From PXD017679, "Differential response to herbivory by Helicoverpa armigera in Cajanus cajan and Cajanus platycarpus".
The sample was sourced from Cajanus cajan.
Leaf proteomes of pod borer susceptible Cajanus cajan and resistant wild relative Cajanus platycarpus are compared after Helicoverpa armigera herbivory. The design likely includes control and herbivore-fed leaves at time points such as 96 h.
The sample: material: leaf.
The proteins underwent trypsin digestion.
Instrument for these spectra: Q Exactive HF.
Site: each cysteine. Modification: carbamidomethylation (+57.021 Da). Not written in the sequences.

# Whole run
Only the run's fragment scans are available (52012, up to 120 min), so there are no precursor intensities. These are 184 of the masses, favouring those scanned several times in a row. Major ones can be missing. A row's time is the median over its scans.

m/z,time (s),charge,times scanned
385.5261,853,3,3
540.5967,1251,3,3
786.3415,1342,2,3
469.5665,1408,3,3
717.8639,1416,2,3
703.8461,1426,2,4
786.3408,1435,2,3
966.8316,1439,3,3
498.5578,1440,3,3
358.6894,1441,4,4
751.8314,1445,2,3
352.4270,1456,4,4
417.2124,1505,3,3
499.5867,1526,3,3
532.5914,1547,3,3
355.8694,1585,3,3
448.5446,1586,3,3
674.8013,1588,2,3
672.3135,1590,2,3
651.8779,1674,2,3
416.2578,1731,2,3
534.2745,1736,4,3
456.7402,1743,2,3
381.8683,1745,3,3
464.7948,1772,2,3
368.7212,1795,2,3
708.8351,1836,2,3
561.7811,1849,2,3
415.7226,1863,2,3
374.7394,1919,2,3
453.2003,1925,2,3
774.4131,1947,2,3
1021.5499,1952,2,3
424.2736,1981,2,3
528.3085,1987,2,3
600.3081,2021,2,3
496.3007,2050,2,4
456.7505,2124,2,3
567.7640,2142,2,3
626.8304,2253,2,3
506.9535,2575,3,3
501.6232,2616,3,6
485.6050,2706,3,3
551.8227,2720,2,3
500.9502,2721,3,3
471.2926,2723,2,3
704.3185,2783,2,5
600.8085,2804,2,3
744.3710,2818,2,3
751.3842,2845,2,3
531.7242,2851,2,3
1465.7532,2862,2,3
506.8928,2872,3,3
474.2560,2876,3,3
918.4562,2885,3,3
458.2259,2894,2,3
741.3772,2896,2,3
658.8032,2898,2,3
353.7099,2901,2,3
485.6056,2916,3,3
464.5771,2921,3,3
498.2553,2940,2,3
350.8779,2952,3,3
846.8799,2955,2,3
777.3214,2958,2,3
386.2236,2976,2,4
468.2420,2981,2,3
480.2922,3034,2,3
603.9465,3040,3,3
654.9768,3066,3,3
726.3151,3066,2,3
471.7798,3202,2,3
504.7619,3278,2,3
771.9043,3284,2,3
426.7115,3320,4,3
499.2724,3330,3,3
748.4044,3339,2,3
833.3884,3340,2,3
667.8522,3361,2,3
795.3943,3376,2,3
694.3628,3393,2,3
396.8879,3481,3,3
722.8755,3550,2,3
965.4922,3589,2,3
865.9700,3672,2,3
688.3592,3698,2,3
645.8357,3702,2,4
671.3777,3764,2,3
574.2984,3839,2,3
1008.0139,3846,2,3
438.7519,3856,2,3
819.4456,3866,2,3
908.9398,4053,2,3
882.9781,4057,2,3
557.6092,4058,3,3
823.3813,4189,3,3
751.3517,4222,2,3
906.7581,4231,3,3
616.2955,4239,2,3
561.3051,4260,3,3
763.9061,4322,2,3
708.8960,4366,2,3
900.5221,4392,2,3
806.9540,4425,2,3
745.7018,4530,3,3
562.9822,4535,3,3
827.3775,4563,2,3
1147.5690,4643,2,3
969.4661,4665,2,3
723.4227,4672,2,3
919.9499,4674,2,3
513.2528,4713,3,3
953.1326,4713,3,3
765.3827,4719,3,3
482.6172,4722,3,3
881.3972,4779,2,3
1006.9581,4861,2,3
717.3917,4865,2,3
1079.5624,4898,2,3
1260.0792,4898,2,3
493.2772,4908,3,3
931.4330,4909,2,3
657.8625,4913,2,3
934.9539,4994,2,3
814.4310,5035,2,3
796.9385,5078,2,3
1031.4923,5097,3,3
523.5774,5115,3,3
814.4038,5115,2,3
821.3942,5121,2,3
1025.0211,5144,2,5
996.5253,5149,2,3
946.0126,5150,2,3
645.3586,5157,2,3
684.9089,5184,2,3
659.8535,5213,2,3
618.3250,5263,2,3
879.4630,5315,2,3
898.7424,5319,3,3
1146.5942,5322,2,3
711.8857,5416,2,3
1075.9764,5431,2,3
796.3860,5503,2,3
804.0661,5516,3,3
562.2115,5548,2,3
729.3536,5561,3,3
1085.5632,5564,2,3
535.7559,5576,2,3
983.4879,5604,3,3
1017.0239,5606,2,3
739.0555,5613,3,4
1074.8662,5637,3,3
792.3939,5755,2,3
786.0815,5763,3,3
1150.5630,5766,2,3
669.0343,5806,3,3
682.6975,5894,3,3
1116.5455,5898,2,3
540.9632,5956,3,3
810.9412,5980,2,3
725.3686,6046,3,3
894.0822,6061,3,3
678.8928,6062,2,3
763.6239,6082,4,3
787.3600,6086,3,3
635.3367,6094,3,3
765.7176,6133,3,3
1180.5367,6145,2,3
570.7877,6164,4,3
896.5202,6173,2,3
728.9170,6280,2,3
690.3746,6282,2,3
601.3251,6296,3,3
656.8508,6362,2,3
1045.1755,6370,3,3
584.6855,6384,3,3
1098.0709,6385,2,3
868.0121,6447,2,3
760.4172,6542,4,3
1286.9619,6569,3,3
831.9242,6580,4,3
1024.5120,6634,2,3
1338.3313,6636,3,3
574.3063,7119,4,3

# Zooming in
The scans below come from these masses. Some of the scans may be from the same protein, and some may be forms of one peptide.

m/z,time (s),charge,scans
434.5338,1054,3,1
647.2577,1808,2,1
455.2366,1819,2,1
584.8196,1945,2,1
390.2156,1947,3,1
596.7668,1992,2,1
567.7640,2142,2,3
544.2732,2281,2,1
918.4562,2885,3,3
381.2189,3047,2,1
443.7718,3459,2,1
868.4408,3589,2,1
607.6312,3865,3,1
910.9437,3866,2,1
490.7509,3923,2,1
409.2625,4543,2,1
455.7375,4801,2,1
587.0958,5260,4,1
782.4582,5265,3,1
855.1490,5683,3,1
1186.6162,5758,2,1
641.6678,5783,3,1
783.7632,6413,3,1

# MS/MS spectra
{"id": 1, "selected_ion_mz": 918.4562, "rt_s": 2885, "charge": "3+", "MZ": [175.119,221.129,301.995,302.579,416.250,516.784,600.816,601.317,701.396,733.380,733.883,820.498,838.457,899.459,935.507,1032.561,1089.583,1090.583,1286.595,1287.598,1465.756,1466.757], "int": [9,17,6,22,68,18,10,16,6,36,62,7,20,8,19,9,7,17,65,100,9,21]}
Candidates: none found

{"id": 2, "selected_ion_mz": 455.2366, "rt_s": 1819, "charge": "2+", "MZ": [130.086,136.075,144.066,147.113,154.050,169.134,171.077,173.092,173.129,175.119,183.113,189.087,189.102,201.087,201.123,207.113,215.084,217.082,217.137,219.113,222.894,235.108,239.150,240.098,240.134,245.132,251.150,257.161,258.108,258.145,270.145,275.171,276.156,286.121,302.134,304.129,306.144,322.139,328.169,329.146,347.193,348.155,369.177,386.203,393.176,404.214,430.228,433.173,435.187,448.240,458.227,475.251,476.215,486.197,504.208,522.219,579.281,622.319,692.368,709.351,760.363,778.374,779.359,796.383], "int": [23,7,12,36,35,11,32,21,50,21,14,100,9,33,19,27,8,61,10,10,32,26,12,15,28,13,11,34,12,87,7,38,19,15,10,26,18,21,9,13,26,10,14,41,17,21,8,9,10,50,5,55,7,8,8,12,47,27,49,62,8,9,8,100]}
Candidates:
#1 ISSFAEQK 0.99
Protein: NADH:ubiquinone reductase (non-electrogenic) (KK1_022462, A0A151TP65)
Peak identities: 130.086 y1-NH3, 147.113 y1, 173.129 a2, 183.113 b2-H2O, 201.123 b2, 257.161 y2-H2O, 258.145 y2-NH3, 270.145 b3-H2O, 275.171 y2, 304.129 SSF-H2O internal, 306.144 SFA internal, 322.139 SSF internal, 329.146 AEQ internal, 348.155 FAE internal, 386.203 y3-H2O, 393.176 SSFA internal, 404.214 y3, 435.187 SFAE internal, 458.227 y4-NH3, 475.251 y4, 476.215 FAEQ internal, 622.319 y5, 709.351 y6, 778.374 y7-H2O, 779.359 y7-NH3, 796.383 y7

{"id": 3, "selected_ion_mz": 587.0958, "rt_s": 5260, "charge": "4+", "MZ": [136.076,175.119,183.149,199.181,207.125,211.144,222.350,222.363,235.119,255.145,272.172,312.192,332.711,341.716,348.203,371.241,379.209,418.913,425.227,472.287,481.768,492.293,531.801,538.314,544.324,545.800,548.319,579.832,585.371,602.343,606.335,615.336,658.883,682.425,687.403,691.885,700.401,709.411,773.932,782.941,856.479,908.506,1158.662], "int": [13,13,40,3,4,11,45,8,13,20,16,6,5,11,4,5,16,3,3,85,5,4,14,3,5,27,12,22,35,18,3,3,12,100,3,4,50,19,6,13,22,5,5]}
Candidates:
#1 LQHLNLHPHLITFVPITVPR 0.99
Protein: UGT79B93 (A0AA51VIR8)
Peak identities: 175.119 y1, 183.149 PI-CO internal, 207.125 HP-CO internal, 211.144 PI internal, 235.119 HP internal, 255.145 y2-NH3, 272.172 y2, 312.192 PIT internal, 332.711 y6-H2O²⁺, 341.716 y6²⁺, 348.203 LHP internal, 371.241 y3, 379.209 b3, 472.287 y4, 492.293 b4, 545.800 b9²⁺, 585.371 y5, 602.343 b10²⁺, 606.335 b5, 658.883 b11²⁺, 682.425 y6, 700.401 b12-H2O²⁺, 709.411 b12²⁺, 773.932 b13-H2O²⁺, 782.941 b13²⁺, 856.479 b7

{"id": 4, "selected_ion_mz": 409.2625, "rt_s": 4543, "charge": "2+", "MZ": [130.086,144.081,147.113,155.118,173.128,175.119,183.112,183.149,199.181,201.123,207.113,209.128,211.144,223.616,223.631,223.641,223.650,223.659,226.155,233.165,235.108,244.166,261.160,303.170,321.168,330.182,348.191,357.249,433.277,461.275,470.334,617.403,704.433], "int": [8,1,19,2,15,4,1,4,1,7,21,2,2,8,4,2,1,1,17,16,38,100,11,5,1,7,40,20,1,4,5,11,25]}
Candidates:
#1 ISFILPK 0.99
Protein: UGT79B93 (A0AA51VIR8)
Peak identities: 130.086 y1-NH3, 147.113 y1, 173.128 a2, 183.112 b2-H2O, 183.149 LP-CO internal, 201.123 b2, 207.113 SF-CO internal, 211.144 LP internal, 226.155 y2-H2O, 233.165 FI-CO internal, 235.108 SF internal, 244.166 y2, 261.160 FI internal, 330.182 b3-H2O, 348.191 b3, 357.249 y3, 433.277 a4, 461.275 b4, 470.334 y4, 617.403 y5, 704.433 y6

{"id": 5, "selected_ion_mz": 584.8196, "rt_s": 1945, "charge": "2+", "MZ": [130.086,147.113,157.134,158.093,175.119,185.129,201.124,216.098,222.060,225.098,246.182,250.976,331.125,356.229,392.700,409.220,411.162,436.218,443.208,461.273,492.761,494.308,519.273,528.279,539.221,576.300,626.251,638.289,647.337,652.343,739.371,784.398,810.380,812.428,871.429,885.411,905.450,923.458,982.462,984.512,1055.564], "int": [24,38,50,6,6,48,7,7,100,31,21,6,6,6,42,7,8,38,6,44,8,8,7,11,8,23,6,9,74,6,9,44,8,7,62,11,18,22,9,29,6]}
Candidates:
#1 LALSHADSQVK 0.99
Protein: NADH:ubiquinone reductase (non-electrogenic) (KK1_022462, A0A151TP65)
Peak identities: 130.086 y1-NH3, 147.113 y1, 157.134 a2, 185.129 b2, 201.124 LS internal, 216.098 SQ internal, 225.098 SH internal, 246.182 y2, 331.125 DSQ internal, 356.229 y3-H2O, 392.700 y7²⁺, 409.220 ALSH internal, 411.162 SHAD internal, 436.218 y8²⁺, 461.273 y4, 492.761 y9²⁺, 519.273 y10-H2O²⁺, 528.279 y10²⁺, 576.300 y5, 647.337 y6, 784.398 y7, 871.429 y8, 905.450 b9-H2O, 923.458 b9, 984.512 y9

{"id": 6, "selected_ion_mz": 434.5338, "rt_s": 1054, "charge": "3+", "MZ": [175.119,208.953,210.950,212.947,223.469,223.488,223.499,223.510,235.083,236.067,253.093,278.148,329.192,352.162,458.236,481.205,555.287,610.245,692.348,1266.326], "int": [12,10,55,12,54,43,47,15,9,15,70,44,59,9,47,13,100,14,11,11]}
Candidates:
#1 DHVEEHPEGPR 0.99
Protein: NADH:ubiquinone reductase (non-electrogenic) (KK1_022462, A0A151TP65)
Peak identities: 175.119 y1, 235.083 b2-H2O, 253.093 b2, 278.148 y5²⁺, 329.192 y3, 352.162 b3, 458.236 y4, 481.205 b4, 555.287 y5, 610.245 b5, 692.348 y6

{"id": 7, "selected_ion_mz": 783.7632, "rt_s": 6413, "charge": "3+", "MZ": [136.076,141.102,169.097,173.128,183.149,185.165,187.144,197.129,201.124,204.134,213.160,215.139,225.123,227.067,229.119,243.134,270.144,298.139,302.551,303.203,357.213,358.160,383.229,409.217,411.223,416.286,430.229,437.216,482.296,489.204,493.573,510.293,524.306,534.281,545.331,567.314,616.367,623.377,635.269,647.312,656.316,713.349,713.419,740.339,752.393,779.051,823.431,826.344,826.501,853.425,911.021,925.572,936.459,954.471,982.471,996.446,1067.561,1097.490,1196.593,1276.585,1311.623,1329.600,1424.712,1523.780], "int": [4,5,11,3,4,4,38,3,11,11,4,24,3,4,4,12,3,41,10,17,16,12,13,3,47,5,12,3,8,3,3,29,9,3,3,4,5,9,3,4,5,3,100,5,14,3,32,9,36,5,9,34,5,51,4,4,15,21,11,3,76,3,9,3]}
Candidates:
#1 TLTAVHEAMLEDIVLPAEIVGK 0.99
Protein: a variant or close relative of 40S ribosomal protein S7 (KK1_037916, A0A151RDP0)
Peak identities: 141.102 PA-CO internal, 169.097 PA internal, 185.165 IV-CO internal, 187.144 a2, 197.129 b2-H2O, 201.124 DI-CO internal, 204.134 y2, 213.160 IV internal, 215.139 b2, 225.123 LE-H2O internal, 229.119 DI internal, 243.134 LE internal, 298.139 PAE internal, 303.203 y3, 357.213 y7²⁺, 358.160 LED internal, 409.217 TAVH internal, 411.223 LPAE internal, 416.286 y4, 437.216 AVHE internal, 489.204 MLED internal, 510.293 PAEIV internal, 534.281 b10²⁺, 545.331 y5, 567.314 PAEIVG internal, 616.367 y6, 647.312 b12-H2O²⁺, 656.316 b12²⁺, 713.419 y7, 752.393 b7, 823.431 b8, 826.501 y8, 925.572 y9, 936.459 b9-H2O, 954.471 b9, 1067.561 b10, 1196.593 b11, 1311.623 b12, 1424.712 b13, 1523.780 b14

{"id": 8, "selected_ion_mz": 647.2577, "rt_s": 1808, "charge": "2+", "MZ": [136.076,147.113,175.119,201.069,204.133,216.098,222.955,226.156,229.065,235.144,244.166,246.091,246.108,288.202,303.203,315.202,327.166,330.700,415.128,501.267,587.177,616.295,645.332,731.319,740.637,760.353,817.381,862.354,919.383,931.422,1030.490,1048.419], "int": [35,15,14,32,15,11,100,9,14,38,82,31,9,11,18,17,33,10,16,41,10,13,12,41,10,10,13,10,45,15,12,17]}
Candidates:
#1 MNEGMDDGEAPK 0.99
Protein: ABC transporter F family member 3 (KK1_008505, A0A151TQS3)
Peak identities: 147.113 y1, 226.156 y2-H2O, 229.065 b2-NH3, 244.166 y2, 246.091 b2, 315.202 y3, 415.128 b4-NH3, 501.267 y5, 616.295 y6, 731.319 y7, 862.354 y8, 919.383 y9, 1048.419 y10

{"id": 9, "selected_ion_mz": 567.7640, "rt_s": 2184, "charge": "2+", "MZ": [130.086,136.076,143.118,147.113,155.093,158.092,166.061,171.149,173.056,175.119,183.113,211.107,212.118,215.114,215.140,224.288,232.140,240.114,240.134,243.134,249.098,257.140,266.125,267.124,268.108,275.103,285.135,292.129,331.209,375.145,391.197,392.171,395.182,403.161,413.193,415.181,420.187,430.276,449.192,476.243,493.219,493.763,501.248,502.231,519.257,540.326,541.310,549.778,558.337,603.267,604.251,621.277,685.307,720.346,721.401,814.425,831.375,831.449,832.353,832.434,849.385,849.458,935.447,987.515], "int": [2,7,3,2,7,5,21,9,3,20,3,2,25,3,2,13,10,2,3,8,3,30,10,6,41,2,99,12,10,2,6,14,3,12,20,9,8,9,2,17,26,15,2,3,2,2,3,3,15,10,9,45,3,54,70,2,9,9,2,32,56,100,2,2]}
Candidates:
#1 DGIEVQTGCR 0.98
Protein: NADH:ubiquinone reductase (non-electrogenic) (KK1_022462, A0A151TP65)
Peak identities: 158.092 y1-NH3, 173.056 b2, 175.119 y1, 375.145 y3-NH3, 392.171 y3, 415.181 b4, 493.219 y4, 501.248 y9-H2O²⁺, 603.267 y5-H2O, 604.251 y5-NH3, 621.277 y5, 720.346 y6, 831.375 y7-H2O, 849.385 y7

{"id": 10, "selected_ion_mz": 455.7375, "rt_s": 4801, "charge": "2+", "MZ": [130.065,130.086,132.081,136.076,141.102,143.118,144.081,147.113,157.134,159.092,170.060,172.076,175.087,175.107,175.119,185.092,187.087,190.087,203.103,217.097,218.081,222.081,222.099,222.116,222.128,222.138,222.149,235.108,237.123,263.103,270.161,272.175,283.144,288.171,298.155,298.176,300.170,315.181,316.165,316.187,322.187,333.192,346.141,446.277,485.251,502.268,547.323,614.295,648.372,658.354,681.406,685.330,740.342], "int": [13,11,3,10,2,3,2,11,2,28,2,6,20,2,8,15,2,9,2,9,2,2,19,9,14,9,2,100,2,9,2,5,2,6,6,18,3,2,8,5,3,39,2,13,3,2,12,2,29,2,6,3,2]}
Candidates:
#1 DFTTLWK 0.99
Protein: NADH:ubiquinone reductase (non-electrogenic) (KK1_022462, A0A151TP65)
Peak identities: 130.086 y1-NH3, 147.113 y1, 159.092 immonium W, 175.107 TT-CO internal, 185.092 TT-H2O internal, 203.103 TT internal, 235.108 a2, 263.103 b2, 272.175 LW-CO internal, 298.176 TTL-H2O internal, 300.170 LW internal, 315.181 y2-H2O, 316.165 y2-NH3, 316.187 TTL internal, 333.192 y2, 346.141 b3-H2O, 446.277 y3, 502.268 TTLW internal, 547.323 y4, 648.372 y5

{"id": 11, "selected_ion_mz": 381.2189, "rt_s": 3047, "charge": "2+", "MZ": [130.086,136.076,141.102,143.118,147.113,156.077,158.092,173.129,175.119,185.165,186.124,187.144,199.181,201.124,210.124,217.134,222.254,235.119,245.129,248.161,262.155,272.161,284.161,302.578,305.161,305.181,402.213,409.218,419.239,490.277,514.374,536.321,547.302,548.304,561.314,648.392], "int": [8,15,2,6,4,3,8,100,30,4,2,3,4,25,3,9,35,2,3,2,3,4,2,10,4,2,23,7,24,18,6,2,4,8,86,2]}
Candidates:
#1 SLAAPFR 0.90
Protein: ABC transporter F family member 3 (KK1_008505, A0A151TQS3)
Peak identities: 158.092 y1-NH3, 173.129 a2, 175.119 y1, 201.124 b2, 217.134 PF-CO internal, 245.129 PF internal, 272.161 b3, 305.161 y2-NH3, 402.213 y3-NH3, 419.239 y3, 490.277 y4, 561.314 y5

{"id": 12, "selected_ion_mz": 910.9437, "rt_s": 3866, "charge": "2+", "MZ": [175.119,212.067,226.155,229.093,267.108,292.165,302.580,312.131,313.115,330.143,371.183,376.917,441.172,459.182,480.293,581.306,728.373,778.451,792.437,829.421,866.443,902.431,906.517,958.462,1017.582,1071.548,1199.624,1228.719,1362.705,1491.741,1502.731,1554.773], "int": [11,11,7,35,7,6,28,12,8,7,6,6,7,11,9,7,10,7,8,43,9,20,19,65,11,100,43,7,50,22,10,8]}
Candidates:
#1 NNTEYKLETFSGVYR 0.99
Protein: 40S ribosomal protein S7 (KK1_037916, A0A151RDP0)
Peak identities: 175.119 y1, 212.067 b2-NH3, 229.093 b2, 292.165 YK internal, 312.131 b3-H2O, 313.115 b3-NH3, 330.143 b3, 441.172 b4-H2O, 459.182 b4, 581.306 y5, 728.373 y6, 829.421 y7, 902.431 precursor-NH3²⁺, 958.462 y8, 1071.548 y9, 1362.705 y11, 1491.741 y12

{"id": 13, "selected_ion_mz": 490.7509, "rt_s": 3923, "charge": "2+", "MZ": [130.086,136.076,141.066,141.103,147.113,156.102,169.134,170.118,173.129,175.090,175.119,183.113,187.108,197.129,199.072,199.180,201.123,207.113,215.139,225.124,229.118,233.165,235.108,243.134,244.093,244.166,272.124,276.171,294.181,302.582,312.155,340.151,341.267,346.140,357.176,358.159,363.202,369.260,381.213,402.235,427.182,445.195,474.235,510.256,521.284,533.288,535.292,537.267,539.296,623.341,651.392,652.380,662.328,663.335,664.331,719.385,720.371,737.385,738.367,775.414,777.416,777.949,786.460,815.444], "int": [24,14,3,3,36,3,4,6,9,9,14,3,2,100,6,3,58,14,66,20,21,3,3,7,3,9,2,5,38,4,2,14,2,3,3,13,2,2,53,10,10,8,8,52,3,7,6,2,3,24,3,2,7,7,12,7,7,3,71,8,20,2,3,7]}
Candidates:
#1 EIDIESFK 0.99
Protein: NADH:ubiquinone reductase (non-electrogenic) (KK1_022462, A0A151TP65)
Peak identities: 130.086 y1-NH3, 147.113 y1, 201.123 ID-CO internal, 207.113 SF-CO internal, 215.139 a2, 225.124 b2-H2O, 229.118 ID internal, 235.108 SF internal, 243.134 b2, 276.171 y2-H2O, 294.181 y2, 340.151 b3-H2O, 358.159 b3, 363.202 y3-H2O, 381.213 y3, 445.195 DIES internal, 510.256 y4, 623.341 y5, 738.367 y6

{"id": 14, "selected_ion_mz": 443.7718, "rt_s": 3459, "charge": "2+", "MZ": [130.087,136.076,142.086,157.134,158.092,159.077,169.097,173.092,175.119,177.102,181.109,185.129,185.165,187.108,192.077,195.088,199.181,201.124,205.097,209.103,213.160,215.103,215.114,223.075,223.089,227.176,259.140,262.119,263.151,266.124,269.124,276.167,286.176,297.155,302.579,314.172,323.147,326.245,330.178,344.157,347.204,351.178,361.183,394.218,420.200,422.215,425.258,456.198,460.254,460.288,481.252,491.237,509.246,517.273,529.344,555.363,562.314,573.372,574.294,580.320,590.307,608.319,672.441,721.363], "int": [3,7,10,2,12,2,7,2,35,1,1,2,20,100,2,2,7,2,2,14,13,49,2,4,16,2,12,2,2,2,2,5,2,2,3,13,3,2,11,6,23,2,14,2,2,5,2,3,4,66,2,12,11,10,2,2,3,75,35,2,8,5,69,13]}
Candidates:
#1 DVVLIATR 0.99
Protein: 40S ribosomal protein S7 (KK1_037916, A0A151RDP0)
Peak identities: 157.134 IA-CO internal, 158.092 y1-NH3, 173.092 AT internal, 175.119 y1, 185.129 IA internal, 185.165 VL-CO internal, 187.108 a2, 199.181 LI-CO internal, 213.160 VL internal, 215.103 b2, 227.176 LI internal, 259.140 y2-NH3, 276.167 y2, 286.176 a3, 314.172 b3, 326.245 VLI internal, 330.178 y3-NH3, 347.204 y3, 460.288 y4, 555.363 y5-H2O, 573.372 y5, 672.441 y6

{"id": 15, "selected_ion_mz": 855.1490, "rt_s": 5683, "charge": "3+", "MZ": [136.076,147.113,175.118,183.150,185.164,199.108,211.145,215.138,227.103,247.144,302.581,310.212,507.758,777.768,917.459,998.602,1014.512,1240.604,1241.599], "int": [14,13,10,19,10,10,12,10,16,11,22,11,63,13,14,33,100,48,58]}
Candidates:
#1 VFGKPVLLSGPLLPEPPNSTLEEK with an M+2 precursor 0.90
Protein: a variant or close relative of UGT79B93 (A0AA51VIR8)
Peak identities: 147.113 y1, 183.150 PL-CO internal, 199.108 PE-CO internal, 211.145 PL internal, 215.138 TL internal, 227.103 PE internal, 247.144 b2, 310.212 PVL internal, 507.758 y9²⁺, 917.459 y8, 998.602 b10, 1014.512 y9, 1240.604 y11, 1241.599 y11 M+1

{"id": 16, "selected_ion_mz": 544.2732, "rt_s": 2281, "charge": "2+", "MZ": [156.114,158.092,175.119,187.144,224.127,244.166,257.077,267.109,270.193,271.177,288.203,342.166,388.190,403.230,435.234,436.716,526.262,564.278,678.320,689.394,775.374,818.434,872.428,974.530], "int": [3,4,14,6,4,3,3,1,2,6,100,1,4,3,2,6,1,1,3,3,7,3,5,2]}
Candidates: unknown

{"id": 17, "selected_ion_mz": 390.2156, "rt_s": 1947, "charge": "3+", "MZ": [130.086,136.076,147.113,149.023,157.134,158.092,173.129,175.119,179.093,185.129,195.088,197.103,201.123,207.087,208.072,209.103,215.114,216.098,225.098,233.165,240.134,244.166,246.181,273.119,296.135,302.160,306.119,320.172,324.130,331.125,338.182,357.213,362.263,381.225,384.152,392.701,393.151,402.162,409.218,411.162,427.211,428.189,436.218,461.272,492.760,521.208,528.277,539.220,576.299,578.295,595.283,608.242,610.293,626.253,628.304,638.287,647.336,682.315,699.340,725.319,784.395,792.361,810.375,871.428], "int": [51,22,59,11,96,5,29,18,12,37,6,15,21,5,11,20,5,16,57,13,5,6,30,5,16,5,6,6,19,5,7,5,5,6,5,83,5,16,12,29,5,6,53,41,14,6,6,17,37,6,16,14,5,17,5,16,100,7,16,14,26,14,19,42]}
The same neutral mass as scan 5, in a different charge state and at about the same time. Recurring here: scan 5's y5, y6, y7, y7²⁺, y8, y8²⁺, y9²⁺ and y10²⁺.
Candidates:
#1 LALSHADSQVK 0.99
Protein: NADH:ubiquinone reductase (non-electrogenic) (KK1_022462, A0A151TP65)
Peak identities: 130.086 y1-NH3, 147.113 y1, 157.134 a2, 173.129 LS-CO internal, 185.129 b2, 197.103 SH-CO internal, 201.123 LS internal, 207.087 SH-H2O internal, 209.103 HA internal, 216.098 SQ internal, 225.098 SH internal, 246.181 y2, 296.135 SHA internal, 320.172 LSH-H2O internal, 324.130 HAD internal, 331.125 DSQ internal, 338.182 LSH internal, 357.213 y3-NH3, 392.701 y7²⁺, 402.162 ADSQ internal, 409.218 ALSH internal, 411.162 SHAD internal, 427.211 y8-H2O²⁺, 436.218 y8²⁺, 461.272 y4, 492.760 y9²⁺, 528.277 y10²⁺, 576.299 y5, 647.336 y6, 784.395 y7, 871.428 y8

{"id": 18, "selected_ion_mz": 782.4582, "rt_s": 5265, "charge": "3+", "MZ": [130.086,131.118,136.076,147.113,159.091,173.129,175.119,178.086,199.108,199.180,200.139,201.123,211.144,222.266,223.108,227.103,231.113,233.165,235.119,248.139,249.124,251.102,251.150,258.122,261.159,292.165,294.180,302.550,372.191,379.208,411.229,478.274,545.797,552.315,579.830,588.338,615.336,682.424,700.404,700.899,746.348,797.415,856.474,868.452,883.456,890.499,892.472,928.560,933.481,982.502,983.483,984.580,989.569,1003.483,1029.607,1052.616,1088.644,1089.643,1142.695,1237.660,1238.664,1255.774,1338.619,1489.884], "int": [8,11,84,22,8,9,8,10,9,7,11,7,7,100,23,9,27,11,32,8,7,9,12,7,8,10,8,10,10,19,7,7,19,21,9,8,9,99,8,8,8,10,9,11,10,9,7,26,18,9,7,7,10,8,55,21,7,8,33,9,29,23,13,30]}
Same neutral mass as scan 3, in a different charge state and at about the same time. The peaks in common include scan 3's b3, b7, b9²⁺, y1 and y6.
Candidates:
#1 LQHLNLHPHLITFVPITVPR 0.90
Protein: UGT79B93 (A0AA51VIR8)
Peak identities: 175.119 y1, 379.208 b3, 478.274 HLNL internal, 545.797 b9²⁺, 682.424 y6, 700.404 b12-H2O²⁺, 700.899 b12-NH3²⁺, 856.474 b7, 928.560 y8, 1029.607 y9, 1052.616 y18²⁺, 1142.695 y10, 1255.774 y11, 1489.884 y13

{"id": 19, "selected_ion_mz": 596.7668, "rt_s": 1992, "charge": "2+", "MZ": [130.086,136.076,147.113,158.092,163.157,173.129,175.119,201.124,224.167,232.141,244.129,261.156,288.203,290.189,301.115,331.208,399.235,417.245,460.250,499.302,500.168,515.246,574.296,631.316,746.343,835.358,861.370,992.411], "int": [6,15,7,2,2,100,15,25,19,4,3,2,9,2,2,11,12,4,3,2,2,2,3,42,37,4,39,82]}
Candidates:
#1 TVMDDGNEVGR 0.99
Protein: UGT79B93 (A0AA51VIR8)
Peak identities: 158.092 y1-NH3, 173.129 a2, 175.119 y1, 201.124 b2, 232.141 y2, 301.115 GNE internal, 331.208 y3, 460.250 y4, 574.296 y5, 631.316 y6, 746.343 y7, 861.370 y8, 992.411 y9

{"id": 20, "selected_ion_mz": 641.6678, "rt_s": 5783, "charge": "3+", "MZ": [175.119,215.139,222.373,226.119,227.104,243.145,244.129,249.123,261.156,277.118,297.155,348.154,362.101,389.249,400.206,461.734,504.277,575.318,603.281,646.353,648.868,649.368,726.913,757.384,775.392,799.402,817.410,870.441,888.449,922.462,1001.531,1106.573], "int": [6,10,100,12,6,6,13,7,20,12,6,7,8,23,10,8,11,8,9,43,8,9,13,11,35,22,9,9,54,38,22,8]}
Candidates:
#1 KIMDDITAIFEAADKNK 0.99
Protein: NADH:ubiquinone reductase (non-electrogenic) (KK1_022462, A0A151TP65)
Peak identities: 215.139 IT internal, 243.145 y2-H2O, 244.129 y2-NH3, 249.123 FE-CO internal, 261.156 y2, 277.118 FE internal, 348.154 FEA internal, 362.101 MDD internal, 389.249 y3, 400.206 b7-H2O²⁺, 461.734 y8²⁺, 504.277 y4, 575.318 y5, 603.281 b5, 646.353 y6, 757.384 y7-H2O, 775.392 y7, 799.402 b7-H2O, 817.410 b7, 870.441 b8-H2O, 888.449 b8, 922.462 y8, 1001.531 b9, 1106.573 y10

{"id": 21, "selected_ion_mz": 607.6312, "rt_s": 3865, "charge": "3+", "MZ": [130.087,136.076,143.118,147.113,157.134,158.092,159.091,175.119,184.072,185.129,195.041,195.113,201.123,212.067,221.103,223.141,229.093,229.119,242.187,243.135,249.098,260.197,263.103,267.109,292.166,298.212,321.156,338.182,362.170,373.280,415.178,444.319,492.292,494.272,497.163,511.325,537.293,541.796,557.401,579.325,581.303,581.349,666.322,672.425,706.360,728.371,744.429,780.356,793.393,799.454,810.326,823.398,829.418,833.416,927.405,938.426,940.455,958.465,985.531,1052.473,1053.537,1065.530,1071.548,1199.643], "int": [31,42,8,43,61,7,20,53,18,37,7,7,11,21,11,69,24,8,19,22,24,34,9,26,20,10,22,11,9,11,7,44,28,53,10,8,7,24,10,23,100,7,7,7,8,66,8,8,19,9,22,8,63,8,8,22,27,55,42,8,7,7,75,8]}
Same neutral mass as scan 12, at another charge and at about the same time. Recurring here: scan 12's b2, y1, y5, y6, y7, y8 and y9.
Candidates:
#1 NNTEYKLETFSGVYR 0.99
Protein: 40S ribosomal protein S7 (KK1_037916, A0A151RDP0)
Peak identities: 136.076 immonium Y, 158.092 y1-NH3, 175.119 y1, 212.067 b2-NH3, 229.093 b2, 242.187 KL internal, 243.135 LE internal, 292.166 YK internal, 321.156 y2-NH3, 338.182 y2, 494.272 y4, 581.303 y5, 728.371 y6, 829.418 y7, 940.455 y8-H2O, 958.465 y8, 1053.537 y9-H2O, 1071.548 y9, 1199.643 y10

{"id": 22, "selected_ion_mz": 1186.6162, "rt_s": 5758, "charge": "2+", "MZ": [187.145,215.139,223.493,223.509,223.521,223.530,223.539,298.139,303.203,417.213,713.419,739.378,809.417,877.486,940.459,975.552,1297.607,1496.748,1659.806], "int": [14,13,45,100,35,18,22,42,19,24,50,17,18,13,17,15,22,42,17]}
Candidates:
#1 TLTAVHDAMLEDVVYPAEIVGK with an M+1 precursor 0.90
Protein: 40S ribosomal protein S7 (KK1_037916, A0A151RDP0)
Peak identities: 187.145 a2, 215.139 b2, 298.139 PAE internal, 303.203 y3, 713.419 y7, 739.378 b14-H2O²⁺, 809.417 b8, 940.459 b9, 975.552 y9, 1297.607 b12

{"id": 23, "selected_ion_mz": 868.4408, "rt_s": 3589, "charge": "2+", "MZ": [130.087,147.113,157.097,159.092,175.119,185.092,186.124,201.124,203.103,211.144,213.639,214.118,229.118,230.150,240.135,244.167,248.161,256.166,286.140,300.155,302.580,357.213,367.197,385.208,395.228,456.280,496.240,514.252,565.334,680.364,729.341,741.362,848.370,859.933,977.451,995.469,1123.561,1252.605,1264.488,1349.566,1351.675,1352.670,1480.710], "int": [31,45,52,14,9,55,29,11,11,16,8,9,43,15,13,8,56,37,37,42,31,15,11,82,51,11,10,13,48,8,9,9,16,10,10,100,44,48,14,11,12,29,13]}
Candidates:
#1 VGVEVEKGEEDGLFTK 0.99
Protein: UGT79B93 (A0AA51VIR8)
Peak identities: 130.087 y1-NH3, 147.113 y1, 157.097 b2, 186.124 KG internal, 201.124 VE-CO internal, 229.118 VE internal, 230.150 y2-H2O, 248.161 y2, 256.166 b3, 286.140 GVE internal, 357.213 a4, 367.197 b4-H2O, 385.208 b4, 395.228 y3, 565.334 y5, 680.364 y6, 859.933 precursor-NH3²⁺, 977.451 y9-H2O, 995.469 y9, 1123.561 y10, 1252.605 y11, 1351.675 y12, 1480.710 y13

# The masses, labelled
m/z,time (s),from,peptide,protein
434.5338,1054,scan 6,DHVEEHPEGPR,NADH:ubiquinone reductase (non-electrogenic) (A0A151TP65)
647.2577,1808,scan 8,MNEGMDDGEAPK,ABC transporter F family member 3 (A0A151TQS3)
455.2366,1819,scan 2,ISSFAEQK,NADH:ubiquinone reductase (non-electrogenic) (A0A151TP65)
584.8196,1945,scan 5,LALSHADSQVK,NADH:ubiquinone reductase (non-electrogenic) (A0A151TP65)
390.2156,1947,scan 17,LALSHADSQVK,NADH:ubiquinone reductase (non-electrogenic) (A0A151TP65)
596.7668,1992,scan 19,TVMDDGNEVGR,UGT79B93 (A0AA51VIR8)
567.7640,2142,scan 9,DGIEVQTGCR,NADH:ubiquinone reductase (non-electrogenic) (A0A151TP65)
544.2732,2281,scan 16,not assigned,-
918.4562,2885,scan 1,not assigned,-
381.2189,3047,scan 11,SLAAPFR,ABC transporter F family member 3 (A0A151TQS3)
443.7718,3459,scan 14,DVVLIATR,40S ribosomal protein S7 (A0A151RDP0)
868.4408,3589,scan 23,VGVEVEKGEEDGLFTK,UGT79B93 (A0AA51VIR8)
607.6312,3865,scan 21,NNTEYKLETFSGVYR,40S ribosomal protein S7 (A0A151RDP0)
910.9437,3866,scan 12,NNTEYKLETFSGVYR,40S ribosomal protein S7 (A0A151RDP0)
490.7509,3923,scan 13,EIDIESFK,NADH:ubiquinone reductase (non-electrogenic) (A0A151TP65)
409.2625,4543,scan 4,ISFILPK,UGT79B93 (A0AA51VIR8)
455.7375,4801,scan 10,DFTTLWK,NADH:ubiquinone reductase (non-electrogenic) (A0A151TP65)
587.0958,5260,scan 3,LQHLNLHPHLITFVPITVPR,UGT79B93 (A0AA51VIR8)
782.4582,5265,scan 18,LQHLNLHPHLITFVPITVPR,UGT79B93 (A0AA51VIR8)
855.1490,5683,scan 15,VFGKPVLLSGPLLPEPPNSTLEEK with an M+2 precursor,a variant or close relative of UGT79B93 (A0AA51VIR8)
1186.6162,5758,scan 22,TLTAVHDAMLEDVVYPAEIVGK with an M+1 precursor,40S ribosomal protein S7 (A0A151RDP0)
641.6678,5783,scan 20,KIMDDITAIFEAADKNK,NADH:ubiquinone reductase (non-electrogenic) (A0A151TP65)
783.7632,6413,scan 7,TLTAVHEAMLEDIVLPAEIVGK,a variant or close relative of 40S ribosomal protein S7 (A0A151RDP0)

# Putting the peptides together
- Scans 2, 5, 6, 9, 10, 13, 17 and 20: 7 peptides of NADH:ubiquinone reductase (non-electrogenic) (KK1_022462, A0A151TP65). These scans cover residues 31-38, 42-51, 132-148, 182-188, 197-215 and 239-249 of its 331 residues.
- Scans 3, 4, 15, 18, 19 and 23: 5 peptides of UGT79B93 (A0AA51VIR8) or of its close relatives.
- Scans 7, 12, 14, 21 and 22: 4 peptides of 40S ribosomal protein S7 (KK1_037916, A0A151RDP0) or of its close relatives.
- Scans 8 and 11: 2 peptides of ABC transporter F family member 3 (KK1_008505, A0A151TQS3). These scans cover residues 91-109 of its 712 residues.